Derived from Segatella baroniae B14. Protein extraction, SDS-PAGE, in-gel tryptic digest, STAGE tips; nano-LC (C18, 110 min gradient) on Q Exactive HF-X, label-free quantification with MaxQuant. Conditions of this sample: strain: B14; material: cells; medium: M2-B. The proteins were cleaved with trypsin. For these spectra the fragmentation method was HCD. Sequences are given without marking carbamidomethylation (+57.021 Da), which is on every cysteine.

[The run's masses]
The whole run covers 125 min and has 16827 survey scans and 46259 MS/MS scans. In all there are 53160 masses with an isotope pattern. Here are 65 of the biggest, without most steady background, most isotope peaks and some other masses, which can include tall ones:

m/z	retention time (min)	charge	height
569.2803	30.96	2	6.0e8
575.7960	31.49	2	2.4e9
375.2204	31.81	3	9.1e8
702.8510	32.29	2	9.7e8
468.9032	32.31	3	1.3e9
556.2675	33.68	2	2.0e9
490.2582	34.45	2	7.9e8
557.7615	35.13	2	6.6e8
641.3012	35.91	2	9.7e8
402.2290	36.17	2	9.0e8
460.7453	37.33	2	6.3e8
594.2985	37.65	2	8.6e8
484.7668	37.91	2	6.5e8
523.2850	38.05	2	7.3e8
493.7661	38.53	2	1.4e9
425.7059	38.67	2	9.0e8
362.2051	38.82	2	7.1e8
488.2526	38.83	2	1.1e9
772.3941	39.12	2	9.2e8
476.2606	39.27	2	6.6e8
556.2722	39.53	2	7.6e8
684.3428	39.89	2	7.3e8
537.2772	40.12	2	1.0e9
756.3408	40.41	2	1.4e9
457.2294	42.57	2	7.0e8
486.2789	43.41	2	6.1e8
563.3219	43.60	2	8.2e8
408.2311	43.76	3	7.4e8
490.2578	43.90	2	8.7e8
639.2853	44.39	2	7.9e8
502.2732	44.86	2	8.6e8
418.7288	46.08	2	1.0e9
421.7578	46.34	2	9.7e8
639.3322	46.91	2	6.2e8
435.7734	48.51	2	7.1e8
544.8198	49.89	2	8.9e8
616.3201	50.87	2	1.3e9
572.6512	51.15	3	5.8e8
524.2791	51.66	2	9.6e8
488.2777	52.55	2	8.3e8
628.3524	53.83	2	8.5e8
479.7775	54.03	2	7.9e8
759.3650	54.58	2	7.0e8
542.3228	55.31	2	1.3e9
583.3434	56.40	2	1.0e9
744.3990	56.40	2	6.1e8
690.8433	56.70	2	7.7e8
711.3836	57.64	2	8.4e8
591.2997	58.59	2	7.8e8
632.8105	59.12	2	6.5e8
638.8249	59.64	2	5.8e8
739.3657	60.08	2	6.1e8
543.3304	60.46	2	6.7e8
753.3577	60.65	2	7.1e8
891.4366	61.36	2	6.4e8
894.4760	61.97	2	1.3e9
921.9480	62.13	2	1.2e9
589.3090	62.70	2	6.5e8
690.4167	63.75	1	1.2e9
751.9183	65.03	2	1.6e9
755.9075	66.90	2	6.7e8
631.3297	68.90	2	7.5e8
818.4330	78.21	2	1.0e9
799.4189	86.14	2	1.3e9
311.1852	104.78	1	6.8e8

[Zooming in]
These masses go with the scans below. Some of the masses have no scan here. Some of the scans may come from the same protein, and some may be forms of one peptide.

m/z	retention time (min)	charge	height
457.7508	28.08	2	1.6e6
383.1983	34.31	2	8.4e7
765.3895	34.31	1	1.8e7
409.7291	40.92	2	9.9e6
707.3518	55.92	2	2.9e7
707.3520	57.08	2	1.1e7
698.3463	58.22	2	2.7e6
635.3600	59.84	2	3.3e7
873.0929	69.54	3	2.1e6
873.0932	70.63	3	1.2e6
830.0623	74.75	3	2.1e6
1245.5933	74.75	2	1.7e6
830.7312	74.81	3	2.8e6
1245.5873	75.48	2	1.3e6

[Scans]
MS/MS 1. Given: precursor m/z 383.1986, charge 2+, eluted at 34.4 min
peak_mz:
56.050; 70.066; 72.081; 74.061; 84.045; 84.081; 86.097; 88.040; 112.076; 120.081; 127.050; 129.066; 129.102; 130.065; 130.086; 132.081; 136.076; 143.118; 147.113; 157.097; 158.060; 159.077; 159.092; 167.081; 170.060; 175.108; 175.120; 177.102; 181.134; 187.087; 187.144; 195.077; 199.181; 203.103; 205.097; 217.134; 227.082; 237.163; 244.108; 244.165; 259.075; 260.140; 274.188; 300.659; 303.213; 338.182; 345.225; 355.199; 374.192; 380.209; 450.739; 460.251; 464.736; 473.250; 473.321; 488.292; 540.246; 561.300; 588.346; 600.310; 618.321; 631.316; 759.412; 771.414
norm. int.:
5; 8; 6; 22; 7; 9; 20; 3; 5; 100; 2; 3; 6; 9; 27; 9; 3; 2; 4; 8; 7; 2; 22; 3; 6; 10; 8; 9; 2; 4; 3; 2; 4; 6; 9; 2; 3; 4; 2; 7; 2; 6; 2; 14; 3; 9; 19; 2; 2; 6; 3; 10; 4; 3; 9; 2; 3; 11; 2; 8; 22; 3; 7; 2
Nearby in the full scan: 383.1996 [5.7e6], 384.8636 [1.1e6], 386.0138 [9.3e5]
Annotation:
mz,ion
72.081,immonium V
74.061,immonium T
88.040,immonium D
120.081,immonium F
159.077,int(GT)
175.120,y1
177.102,a2
187.087,b2-H2O
205.097,b2
274.188,y2
300.659,y6-H2O^2
345.225,y3
374.192,p-H2O^2
460.251,y4
561.300,y5
600.310,y6-H2O
618.321,y6
Best match: FGTDAVR (0.99)
From: Uncharacterized protein (PBR_0730, D8DT51, Segatella baroniae)

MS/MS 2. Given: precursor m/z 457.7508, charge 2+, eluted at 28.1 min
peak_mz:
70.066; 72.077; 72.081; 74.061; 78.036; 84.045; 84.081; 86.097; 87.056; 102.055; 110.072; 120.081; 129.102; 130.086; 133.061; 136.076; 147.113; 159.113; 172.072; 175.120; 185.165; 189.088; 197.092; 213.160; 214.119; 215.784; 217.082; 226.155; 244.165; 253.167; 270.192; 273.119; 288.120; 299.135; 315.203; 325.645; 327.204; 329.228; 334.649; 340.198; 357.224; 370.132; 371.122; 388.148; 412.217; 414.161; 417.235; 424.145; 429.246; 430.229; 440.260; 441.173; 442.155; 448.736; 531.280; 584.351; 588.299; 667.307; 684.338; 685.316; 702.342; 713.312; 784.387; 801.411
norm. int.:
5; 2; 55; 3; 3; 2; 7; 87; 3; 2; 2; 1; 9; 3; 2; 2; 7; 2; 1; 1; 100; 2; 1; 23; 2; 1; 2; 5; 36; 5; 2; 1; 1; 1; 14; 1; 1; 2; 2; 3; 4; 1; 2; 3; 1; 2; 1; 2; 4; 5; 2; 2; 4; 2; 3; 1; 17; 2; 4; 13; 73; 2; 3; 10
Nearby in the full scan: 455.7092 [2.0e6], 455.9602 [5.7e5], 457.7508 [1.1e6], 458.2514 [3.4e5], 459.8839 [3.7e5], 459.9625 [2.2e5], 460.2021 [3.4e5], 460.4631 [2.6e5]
Annotation:
mz,ion
70.066,immonium P
72.081,immonium V
74.061,immonium T
84.081,immonium K-NH3
86.097,immonium L/I
87.056,immonium N
129.102,y1-H2O
130.086,y1-NH3
147.113,y1
172.072,int(NG)
185.165,a2
189.088,int(TD-CO)
213.160,b2
214.119,int(VN)
217.082,int(TD)
226.155,y2-H2O
244.165,y2
273.119,int(NGT)
288.120,int(TDA)
315.203,y3
327.204,b3
388.148,int(NGTD)
412.217,y4-H2O
430.229,y4
531.280,y5
588.299,y6
684.338,y7-H2O
685.316,y7-NH3
702.342,y7
784.387,y8-NH3
801.411,y8
Best match: LVNGTDAPK (0.99)
From: Uncharacterized protein (PBR_0730, D8DT51, Segatella baroniae)

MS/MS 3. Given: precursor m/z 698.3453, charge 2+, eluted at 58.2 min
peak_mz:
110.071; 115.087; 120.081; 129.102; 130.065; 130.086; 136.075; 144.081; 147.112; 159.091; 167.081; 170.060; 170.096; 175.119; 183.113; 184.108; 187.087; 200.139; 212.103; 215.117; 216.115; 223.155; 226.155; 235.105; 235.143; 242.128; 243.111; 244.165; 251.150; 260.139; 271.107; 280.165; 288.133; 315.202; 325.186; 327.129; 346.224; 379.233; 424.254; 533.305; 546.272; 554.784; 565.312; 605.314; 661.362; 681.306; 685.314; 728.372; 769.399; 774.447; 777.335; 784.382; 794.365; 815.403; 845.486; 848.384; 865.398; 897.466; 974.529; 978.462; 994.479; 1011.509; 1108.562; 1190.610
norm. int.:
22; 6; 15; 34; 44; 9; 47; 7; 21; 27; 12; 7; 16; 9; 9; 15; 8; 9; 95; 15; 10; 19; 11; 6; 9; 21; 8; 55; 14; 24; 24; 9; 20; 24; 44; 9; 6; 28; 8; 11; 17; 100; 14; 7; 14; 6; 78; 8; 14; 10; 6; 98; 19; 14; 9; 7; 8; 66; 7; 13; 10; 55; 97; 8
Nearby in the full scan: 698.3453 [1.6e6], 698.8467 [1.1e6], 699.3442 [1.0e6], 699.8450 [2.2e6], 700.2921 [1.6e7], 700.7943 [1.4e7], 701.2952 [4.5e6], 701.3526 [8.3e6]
Compared with scan 2, the neutral mass is about 481.19 Da heavier. Shared peaks include scan 2's y1, y2 and y3.
Annotation:
mz,ion
129.102,y1-H2O
130.086,y1-NH3
147.112,y1
159.091,immonium W
184.108,int(PN-CO)
212.103,int(PN)
226.155,y2-H2O
244.165,y2
260.139,a2
288.133,b2
315.202,y3
325.186,int(PNL)
424.254,int(PNLV)
546.272,y11-NH3^2
554.784,y11^2
605.314,y12^2
685.314,y7
784.382,y8
897.466,y9
994.479,y10-NH3
1011.509,y10
1108.562,y11
Best match: WTPNLVN[Ammonia-loss]GTDAPK (0.70)
From: Uncharacterized protein (PBR_0730, D8DT51, Segatella baroniae), if the peptide is right

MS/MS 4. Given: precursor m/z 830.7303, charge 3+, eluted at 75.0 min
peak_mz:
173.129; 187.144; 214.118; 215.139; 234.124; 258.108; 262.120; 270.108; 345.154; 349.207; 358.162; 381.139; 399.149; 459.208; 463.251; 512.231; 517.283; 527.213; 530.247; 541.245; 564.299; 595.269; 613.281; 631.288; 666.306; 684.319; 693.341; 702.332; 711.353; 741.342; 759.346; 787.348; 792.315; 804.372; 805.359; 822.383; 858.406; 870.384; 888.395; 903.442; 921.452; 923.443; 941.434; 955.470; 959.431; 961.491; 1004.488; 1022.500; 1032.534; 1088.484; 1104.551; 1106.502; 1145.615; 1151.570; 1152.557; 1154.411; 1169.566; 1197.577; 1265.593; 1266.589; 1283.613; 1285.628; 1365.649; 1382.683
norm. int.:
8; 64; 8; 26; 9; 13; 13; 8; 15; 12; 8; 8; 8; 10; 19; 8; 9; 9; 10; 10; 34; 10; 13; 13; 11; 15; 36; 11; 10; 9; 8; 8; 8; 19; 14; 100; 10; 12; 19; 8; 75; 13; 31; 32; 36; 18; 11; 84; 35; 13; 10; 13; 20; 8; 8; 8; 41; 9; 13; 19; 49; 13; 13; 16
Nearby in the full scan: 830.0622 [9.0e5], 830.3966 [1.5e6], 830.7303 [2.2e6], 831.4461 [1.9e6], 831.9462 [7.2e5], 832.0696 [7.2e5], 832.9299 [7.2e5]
Annotation:
mz,ion
187.144,a2
214.118,int(VN)
215.139,b2
234.124,int(NF-CO)
258.108,int(AGE)
262.120,int(NF)
349.207,y3
358.162,int(LED)
459.208,b4
463.251,y4
512.231,b5-H2O
530.247,b5
564.299,y5
613.281,b6-H2O
631.288,b6
684.319,b7-H2O
693.341,y6
702.332,b7
741.342,b8-H2O
759.346,b8
804.372,y7-H2O
805.359,y7-NH3
822.383,y7
870.384,b9-H2O
888.395,b9
903.442,y8-H2O
921.452,y8
959.431,b10
1004.488,y9-H2O
1022.500,y9
1088.484,b11-H2O
1106.502,b11
1169.566,y10
1265.593,y11-H2O
1266.589,y11-NH3
1283.613,y11
1365.649,y12-NH3
1382.683,y12
Best match: TLEDATAGEAFVNFTVEETNTTK picked at isotope +2 (0.99)
From: Uncharacterized protein (PBR_0730, D8DT51, Segatella baroniae)

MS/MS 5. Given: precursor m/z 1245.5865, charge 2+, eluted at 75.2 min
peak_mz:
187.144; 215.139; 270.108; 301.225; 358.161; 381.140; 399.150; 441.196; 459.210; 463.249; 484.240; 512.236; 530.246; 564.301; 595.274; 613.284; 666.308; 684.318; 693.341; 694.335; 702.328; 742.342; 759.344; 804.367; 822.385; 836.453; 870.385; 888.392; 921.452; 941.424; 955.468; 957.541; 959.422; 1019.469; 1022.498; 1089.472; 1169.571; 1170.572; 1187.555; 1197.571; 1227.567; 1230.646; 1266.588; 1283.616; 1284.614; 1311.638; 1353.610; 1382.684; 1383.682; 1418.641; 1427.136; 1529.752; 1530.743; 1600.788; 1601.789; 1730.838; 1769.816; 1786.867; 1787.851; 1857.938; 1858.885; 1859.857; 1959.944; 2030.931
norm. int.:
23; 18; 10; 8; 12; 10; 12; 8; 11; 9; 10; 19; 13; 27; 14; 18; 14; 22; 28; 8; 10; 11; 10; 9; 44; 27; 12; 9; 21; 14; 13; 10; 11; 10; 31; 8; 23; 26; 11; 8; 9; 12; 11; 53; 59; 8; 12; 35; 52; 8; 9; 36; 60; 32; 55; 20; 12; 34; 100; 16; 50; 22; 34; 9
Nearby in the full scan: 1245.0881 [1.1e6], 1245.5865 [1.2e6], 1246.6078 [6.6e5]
Annotation:
mz,ion
187.144,a2
215.139,b2
358.161,int(LED)
441.196,b4-H2O
459.210,b4
463.249,y4
512.236,b5-H2O
530.246,b5
564.301,y5
613.284,b6-H2O
684.318,b7-H2O
693.341,y6
702.328,b7
759.344,b8
804.367,y7-H2O
822.385,y7
870.385,b9-H2O
888.392,b9
921.452,y8
941.424,b10-H2O
959.422,b10
1022.498,y9
1169.571,y10
1170.572,y10+i
1187.555,b12-H2O
1266.588,y11-NH3
1283.616,y11
1284.614,y11+i
1382.684,y12
1383.682,y12+i
1529.752,y13
1530.743,y13+i
1600.788,y14
1601.789,y14+i
1769.816,y16-NH3
1786.867,y16
Best match: TLEDATAGEAFVNFTVEETNTTK picked at isotope +2 (0.55) or TLEDATAGEAFVN[Deamidated]FTVEETNTTK picked at isotope +1 (0.40)
Deamidation and a 13C precursor both add about 1 Da.
From: Uncharacterized protein (PBR_0730, D8DT51, Segatella baroniae)

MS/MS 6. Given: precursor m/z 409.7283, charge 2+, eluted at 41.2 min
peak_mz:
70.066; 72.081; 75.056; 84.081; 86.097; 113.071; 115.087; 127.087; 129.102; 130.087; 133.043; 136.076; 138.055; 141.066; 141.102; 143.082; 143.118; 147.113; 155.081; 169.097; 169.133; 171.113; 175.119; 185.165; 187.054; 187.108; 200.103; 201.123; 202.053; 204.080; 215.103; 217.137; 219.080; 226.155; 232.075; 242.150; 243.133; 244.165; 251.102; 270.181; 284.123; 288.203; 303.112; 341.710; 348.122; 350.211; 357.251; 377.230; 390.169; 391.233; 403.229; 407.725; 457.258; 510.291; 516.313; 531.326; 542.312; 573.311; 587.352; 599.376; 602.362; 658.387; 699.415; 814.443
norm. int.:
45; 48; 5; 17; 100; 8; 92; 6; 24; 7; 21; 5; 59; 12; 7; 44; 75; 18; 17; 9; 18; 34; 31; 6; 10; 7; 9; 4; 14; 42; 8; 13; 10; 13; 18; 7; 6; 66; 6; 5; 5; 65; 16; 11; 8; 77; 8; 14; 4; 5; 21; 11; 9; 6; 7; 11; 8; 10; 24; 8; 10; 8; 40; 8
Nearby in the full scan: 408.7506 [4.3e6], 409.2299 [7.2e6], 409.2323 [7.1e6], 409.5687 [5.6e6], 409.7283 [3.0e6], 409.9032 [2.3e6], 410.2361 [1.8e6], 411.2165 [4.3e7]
Annotation: no ion series assigned
Best match: no reliable match
Part of the spectrum fits: AAGIVDPAKVER, 3+, precursor 409.23. Ions: b2 143.082, y1 175.119, b3 200.103, y3 403.229, y4 531.326, y5 602.362, y6 699.415, y7 814.443

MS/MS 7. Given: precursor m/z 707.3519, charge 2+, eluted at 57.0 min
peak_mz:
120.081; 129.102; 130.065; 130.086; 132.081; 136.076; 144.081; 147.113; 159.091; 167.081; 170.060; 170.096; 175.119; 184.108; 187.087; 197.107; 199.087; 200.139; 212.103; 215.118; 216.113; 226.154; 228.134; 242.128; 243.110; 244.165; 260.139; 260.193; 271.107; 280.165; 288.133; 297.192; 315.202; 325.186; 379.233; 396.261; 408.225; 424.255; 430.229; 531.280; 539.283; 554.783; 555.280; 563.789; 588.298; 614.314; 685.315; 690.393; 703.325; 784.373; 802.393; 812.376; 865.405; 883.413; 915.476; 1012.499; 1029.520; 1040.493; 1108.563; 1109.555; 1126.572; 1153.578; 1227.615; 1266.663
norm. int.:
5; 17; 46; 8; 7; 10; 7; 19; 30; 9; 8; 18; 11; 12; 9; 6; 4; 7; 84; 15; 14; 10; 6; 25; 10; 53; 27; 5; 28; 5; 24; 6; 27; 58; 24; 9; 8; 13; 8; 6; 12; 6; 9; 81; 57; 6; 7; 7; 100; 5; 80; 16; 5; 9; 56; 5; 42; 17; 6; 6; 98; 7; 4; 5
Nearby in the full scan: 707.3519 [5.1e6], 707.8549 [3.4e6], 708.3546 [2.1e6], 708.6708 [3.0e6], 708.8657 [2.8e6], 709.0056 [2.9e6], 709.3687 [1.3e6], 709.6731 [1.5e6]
Relative to scan 2, the neutral mass is about 499.20 Da heavier. The peaks in common include scan 2's y1, y2, y3, y4, y5 and y6.
Annotation:
mz,ion
129.102,y1-H2O
130.086,y1-NH3
147.113,y1
159.091,immonium W
184.108,int(PN-CO)
200.139,int(NL-CO)
212.103,int(PN)
226.154,y2-H2O
228.134,int(NL)
244.165,y2
260.139,a2
288.133,b2
297.192,y3-H2O
315.202,y3
325.186,int(PNL)
424.255,int(PNLV)
430.229,y4
531.280,y5
539.283,int(PNLVN[Deamidated])
554.783,y11-H2O^2
555.280,y11-NH3^2
563.789,y11^2
588.298,y6
614.314,y12^2
685.315,y7-H2O
703.325,y7
802.393,y8
915.476,y9
1012.499,y10-NH3
1029.520,y10
1108.563,y11-H2O
1109.555,y11-NH3
1126.572,y11
1227.615,y12
Best match: WTPNLVN[Deamidated]GTDAPK (0.99)
From: Uncharacterized protein (PBR_0730, D8DT51, Segatella baroniae)

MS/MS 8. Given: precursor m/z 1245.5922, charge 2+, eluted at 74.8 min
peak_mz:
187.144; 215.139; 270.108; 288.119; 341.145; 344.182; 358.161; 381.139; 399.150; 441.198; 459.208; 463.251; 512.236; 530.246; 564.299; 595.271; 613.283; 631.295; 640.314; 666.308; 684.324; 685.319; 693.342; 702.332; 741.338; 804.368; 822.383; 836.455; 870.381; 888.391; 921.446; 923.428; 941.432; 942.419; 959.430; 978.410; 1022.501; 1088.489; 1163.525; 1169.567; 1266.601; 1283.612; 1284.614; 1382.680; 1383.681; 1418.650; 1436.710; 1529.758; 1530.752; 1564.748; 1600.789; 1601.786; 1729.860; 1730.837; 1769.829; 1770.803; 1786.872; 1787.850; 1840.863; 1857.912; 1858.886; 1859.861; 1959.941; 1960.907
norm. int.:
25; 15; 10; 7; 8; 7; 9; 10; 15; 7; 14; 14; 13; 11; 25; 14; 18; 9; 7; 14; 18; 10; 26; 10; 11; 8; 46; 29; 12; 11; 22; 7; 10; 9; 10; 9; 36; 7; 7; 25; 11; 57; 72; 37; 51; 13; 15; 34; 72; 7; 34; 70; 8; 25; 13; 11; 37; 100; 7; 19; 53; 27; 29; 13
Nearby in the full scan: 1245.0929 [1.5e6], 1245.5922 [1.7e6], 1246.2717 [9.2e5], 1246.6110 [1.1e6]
Annotation:
mz,ion
187.144,a2
215.139,b2
270.108,int(DAT-H2O)
288.119,int(DAT)
344.182,b3
358.161,int(LED)
441.198,b4-H2O
459.208,b4
463.251,y4
512.236,b5-H2O
530.246,b5
564.299,y5
613.283,b6-H2O
631.295,b6
684.324,b7-H2O
693.342,y6
702.332,b7
741.338,b8-H2O
804.368,y7-H2O
822.383,y7
870.381,b9-H2O
888.391,b9
921.446,y8
941.432,b10-H2O
959.430,b10
1022.501,y9
1088.489,b11-H2O
1169.567,y10
1283.612,y11
1284.614,y11+i
1382.680,y12
1383.681,y12+i
1529.758,y13
1530.752,y13+i
1600.789,y14
1601.786,y14+i
1769.829,y16-NH3
1840.863,y17-NH3
Best match: TLEDATAGEAFVNFTVEETNTTK picked at isotope +2 (0.99)
From: Uncharacterized protein (PBR_0730, D8DT51, Segatella baroniae)

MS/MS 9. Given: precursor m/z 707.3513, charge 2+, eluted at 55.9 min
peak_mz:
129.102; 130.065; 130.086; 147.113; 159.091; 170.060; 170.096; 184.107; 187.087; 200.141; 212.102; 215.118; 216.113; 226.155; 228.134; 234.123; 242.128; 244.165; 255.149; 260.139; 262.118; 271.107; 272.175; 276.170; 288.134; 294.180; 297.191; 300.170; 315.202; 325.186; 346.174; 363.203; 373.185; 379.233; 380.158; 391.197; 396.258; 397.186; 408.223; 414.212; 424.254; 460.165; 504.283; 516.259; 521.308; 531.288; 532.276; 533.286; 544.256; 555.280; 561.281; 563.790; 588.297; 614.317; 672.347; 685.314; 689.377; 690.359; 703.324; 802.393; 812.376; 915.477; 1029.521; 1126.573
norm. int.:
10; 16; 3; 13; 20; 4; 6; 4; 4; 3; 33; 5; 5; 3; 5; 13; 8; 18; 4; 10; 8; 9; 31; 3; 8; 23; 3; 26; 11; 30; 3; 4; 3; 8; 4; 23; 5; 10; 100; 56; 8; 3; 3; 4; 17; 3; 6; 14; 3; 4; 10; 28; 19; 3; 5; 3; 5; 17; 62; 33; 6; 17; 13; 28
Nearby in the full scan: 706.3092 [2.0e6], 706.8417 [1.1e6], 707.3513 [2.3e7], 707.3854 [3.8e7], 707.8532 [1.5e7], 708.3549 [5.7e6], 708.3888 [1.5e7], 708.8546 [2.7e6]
Same precursor as scan 7. The peaks in common include scan 7's y6, y7, y8, y9, y10, y11, y11^2 and y12^2.
Annotation:
mz,ion
129.102,y1-H2O
130.086,y1-NH3
147.113,y1
159.091,immonium W
226.155,y2-H2O
244.165,y2
260.139,a2
288.134,b2
297.191,y3-H2O
315.202,y3
325.186,int(PNL)
424.254,int(PNLV)
555.280,y11-NH3^2
563.790,y11^2
588.297,y6
614.317,y12^2
685.314,y7-H2O
703.324,y7
802.393,y8
915.477,y9
1029.521,y10
1126.573,y11
Best match: WTPNLVN[Deamidated]GTDAPK (0.99)
From: Uncharacterized protein (PBR_0730, D8DT51, Segatella baroniae)

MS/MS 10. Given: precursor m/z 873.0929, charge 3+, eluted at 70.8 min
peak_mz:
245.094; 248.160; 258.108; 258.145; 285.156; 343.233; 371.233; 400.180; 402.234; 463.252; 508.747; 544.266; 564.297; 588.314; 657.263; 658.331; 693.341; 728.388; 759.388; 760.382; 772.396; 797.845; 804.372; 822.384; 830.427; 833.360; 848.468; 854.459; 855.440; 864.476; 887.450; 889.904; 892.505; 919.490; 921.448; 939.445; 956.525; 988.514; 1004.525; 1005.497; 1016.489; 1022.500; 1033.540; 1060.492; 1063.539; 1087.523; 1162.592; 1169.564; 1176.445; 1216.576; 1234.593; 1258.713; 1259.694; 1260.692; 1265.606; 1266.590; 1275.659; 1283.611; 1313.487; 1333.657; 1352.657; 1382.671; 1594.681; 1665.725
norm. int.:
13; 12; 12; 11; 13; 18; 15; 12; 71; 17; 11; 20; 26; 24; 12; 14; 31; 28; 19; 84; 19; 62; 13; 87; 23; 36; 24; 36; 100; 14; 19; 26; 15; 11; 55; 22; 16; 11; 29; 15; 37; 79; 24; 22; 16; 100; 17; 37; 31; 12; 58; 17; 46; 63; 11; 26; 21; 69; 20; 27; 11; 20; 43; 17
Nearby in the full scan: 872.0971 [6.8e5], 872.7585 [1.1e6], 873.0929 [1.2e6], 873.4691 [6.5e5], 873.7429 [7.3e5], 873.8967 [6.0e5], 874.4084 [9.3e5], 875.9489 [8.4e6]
Annotation:
mz,ion
248.160,y2
258.108,int(AGE)
343.233,b3
463.252,y4
508.747,b10^2
544.266,b11^2
564.297,y5
693.341,y6
759.388,b7
804.372,y7-H2O
822.384,y7
830.427,b8
887.450,b9
921.448,y8
1016.489,b10
1022.500,y9
1087.523,b11
1169.564,y10
1216.576,b12-H2O
1234.593,b12
1265.606,y11-H2O
1266.590,y11-NH3
1283.611,y11
1333.657,b13
1382.671,y12
Best match: KTLEDATAGEAFVNFTVEETNTTK picked at isotope +1 (0.99)
From: Uncharacterized protein (PBR_0730, D8DT51, Segatella baroniae)

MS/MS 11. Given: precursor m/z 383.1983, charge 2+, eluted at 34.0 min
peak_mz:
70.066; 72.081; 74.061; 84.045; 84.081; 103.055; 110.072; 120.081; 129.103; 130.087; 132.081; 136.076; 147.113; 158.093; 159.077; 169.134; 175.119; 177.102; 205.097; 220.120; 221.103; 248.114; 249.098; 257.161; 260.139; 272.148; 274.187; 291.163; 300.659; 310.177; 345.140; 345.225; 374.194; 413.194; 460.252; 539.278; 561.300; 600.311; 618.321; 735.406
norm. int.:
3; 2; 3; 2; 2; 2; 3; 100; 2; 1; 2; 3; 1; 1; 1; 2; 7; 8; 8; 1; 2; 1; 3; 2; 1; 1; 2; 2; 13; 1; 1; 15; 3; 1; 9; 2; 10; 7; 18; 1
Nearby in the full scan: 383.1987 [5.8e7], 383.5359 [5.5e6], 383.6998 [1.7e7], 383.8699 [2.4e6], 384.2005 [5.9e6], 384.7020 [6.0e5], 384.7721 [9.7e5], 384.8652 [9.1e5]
Same precursor as scan 1 and at about the same time. The peaks in common include scan 1's b2, y1, y2, y3, y4, y5 and y6.
Annotation:
mz,ion
72.081,immonium V
74.061,immonium T
120.081,immonium F
158.093,y1-NH3
159.077,int(GT)
175.119,y1
177.102,a2
205.097,b2
257.161,y2-NH3
272.148,y5-H2O^2
274.187,y2
300.659,y6-H2O^2
345.140,int(GTDA)
345.225,y3
374.194,p-H2O^2
460.252,y4
561.300,y5
600.311,y6-H2O
618.321,y6
Best match: FGTDAVR (0.99)
From: Uncharacterized protein (PBR_0730, D8DT51, Segatella baroniae)

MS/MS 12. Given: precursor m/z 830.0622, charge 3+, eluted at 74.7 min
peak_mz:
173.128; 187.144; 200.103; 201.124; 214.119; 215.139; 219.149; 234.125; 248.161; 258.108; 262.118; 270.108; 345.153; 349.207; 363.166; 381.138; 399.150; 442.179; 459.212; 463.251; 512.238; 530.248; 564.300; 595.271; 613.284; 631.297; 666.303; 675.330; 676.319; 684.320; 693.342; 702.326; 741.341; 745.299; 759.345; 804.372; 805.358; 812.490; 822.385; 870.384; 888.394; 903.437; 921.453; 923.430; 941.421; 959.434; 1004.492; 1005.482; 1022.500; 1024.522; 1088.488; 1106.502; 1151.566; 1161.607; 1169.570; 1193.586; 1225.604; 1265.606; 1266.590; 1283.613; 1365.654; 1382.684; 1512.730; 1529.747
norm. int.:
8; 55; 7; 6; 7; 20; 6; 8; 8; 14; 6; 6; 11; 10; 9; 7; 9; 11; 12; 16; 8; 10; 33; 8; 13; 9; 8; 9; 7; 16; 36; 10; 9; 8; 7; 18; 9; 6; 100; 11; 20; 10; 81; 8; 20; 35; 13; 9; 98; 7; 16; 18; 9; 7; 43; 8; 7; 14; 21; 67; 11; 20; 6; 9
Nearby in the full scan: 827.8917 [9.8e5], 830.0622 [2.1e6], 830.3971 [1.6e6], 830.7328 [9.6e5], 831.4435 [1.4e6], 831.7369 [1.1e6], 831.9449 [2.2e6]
Annotation:
mz,ion
173.128,int(TV-CO)
187.144,a2
201.124,int(TV)
214.119,int(VN)
215.139,b2
234.125,int(NF-CO)
248.161,y2
258.108,int(AGE)
262.118,int(NF)
345.153,int(NFT-H2O)
349.207,y3
363.166,int(NFT)
459.212,b4
463.251,y4
512.238,b5-H2O
530.248,b5
564.300,y5
613.284,b6-H2O
631.297,b6
675.330,y6-H2O
676.319,y6-NH3
684.320,b7-H2O
693.342,y6
702.326,b7
741.341,b8-H2O
804.372,y7-H2O
805.358,y7-NH3
822.385,y7
870.384,b9-H2O
888.394,b9
903.437,y8-H2O
921.453,y8
941.421,b10-H2O
959.434,b10
1004.492,y9-H2O
1005.482,y9-NH3
1022.500,y9
1088.488,b11-H2O
1106.502,b11
1151.566,y10-H2O
1169.570,y10
1265.606,y11-H2O
1266.590,y11-NH3
1283.613,y11
1365.654,y12-NH3
1382.684,y12
1512.730,y13-NH3
1529.747,y13
Best match: TLEDATAGEAFVNFTVEETNTTK (0.99)
From: Uncharacterized protein (PBR_0730, D8DT51, Segatella baroniae)

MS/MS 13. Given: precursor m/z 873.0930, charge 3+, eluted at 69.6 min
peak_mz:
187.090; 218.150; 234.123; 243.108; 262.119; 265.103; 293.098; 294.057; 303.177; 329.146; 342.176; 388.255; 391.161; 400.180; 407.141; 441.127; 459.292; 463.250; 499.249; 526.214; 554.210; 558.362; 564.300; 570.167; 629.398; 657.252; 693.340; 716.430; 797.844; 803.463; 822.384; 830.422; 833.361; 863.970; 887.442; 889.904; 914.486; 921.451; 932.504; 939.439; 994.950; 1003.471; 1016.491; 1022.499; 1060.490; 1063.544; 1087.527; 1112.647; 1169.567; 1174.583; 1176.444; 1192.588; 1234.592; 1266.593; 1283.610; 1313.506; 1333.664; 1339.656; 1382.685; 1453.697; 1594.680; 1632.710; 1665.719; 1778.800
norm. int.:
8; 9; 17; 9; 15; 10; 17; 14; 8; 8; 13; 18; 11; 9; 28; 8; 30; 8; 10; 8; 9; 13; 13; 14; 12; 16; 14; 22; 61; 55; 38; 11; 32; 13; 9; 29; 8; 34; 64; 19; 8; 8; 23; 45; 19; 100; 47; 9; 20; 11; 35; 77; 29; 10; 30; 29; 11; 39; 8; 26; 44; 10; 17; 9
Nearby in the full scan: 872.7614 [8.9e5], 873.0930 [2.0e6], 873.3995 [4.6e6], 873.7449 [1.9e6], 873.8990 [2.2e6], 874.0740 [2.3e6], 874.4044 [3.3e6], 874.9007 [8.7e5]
Annotation:
mz,ion
329.146,int(AGEA)
463.250,y4
564.300,y5
693.340,y6
822.384,y7
830.422,b8
887.442,b9
921.451,y8
1016.491,b10
1022.499,y9
1087.527,b11
1169.567,y10
1234.592,b12
1266.593,y11-NH3
1283.610,y11
1333.664,b13
1382.685,y12
Best match: KTLEDATAGEAFVNFTVEETNTTK picked at isotope +1 (0.99)
From: Uncharacterized protein (PBR_0730, D8DT51, Segatella baroniae)

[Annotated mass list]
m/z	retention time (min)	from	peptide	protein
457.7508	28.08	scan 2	LVNGTDAPK	Uncharacterized protein (D8DT51)
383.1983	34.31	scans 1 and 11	FGTDAVR	Uncharacterized protein (D8DT51)
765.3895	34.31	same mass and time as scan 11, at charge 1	FGTDAVR	Uncharacterized protein (D8DT51)
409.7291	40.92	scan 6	unknown	-
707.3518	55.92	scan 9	WTPNLVN[Deamidated]GTDAPK	Uncharacterized protein (D8DT51)
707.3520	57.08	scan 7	WTPNLVN[Deamidated]GTDAPK	Uncharacterized protein (D8DT51)
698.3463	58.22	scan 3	WTPNLVN[Ammonia-loss]GTDAPK (uncertain)	Uncharacterized protein (D8DT51), if the peptide is right
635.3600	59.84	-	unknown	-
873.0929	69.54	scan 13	KTLEDATAGEAFVNFTVEETNTTK picked at isotope +1	Uncharacterized protein (D8DT51)
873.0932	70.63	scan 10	KTLEDATAGEAFVNFTVEETNTTK picked at isotope +1	Uncharacterized protein (D8DT51)
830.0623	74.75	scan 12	TLEDATAGEAFVNFTVEETNTTK	Uncharacterized protein (D8DT51)
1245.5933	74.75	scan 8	TLEDATAGEAFVNFTVEETNTTK picked at isotope +2	Uncharacterized protein (D8DT51)
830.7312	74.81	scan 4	TLEDATAGEAFVNFTVEETNTTK picked at isotope +2	Uncharacterized protein (D8DT51)
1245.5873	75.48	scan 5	TLEDATAGEAFVNFTVEETNTTK picked at isotope +2 (uncertain)	Uncharacterized protein (D8DT51)

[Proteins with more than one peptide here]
- Scans 1, 2, 4, 5, 7, 8, 9, 10, 11, 12 and 13: 5 peptides of Uncharacterized protein (PBR_0730, D8DT51, Segatella baroniae). These scans cover residues 97-133 and 147-153 of its 306 residues. Scan 3 may belong here too.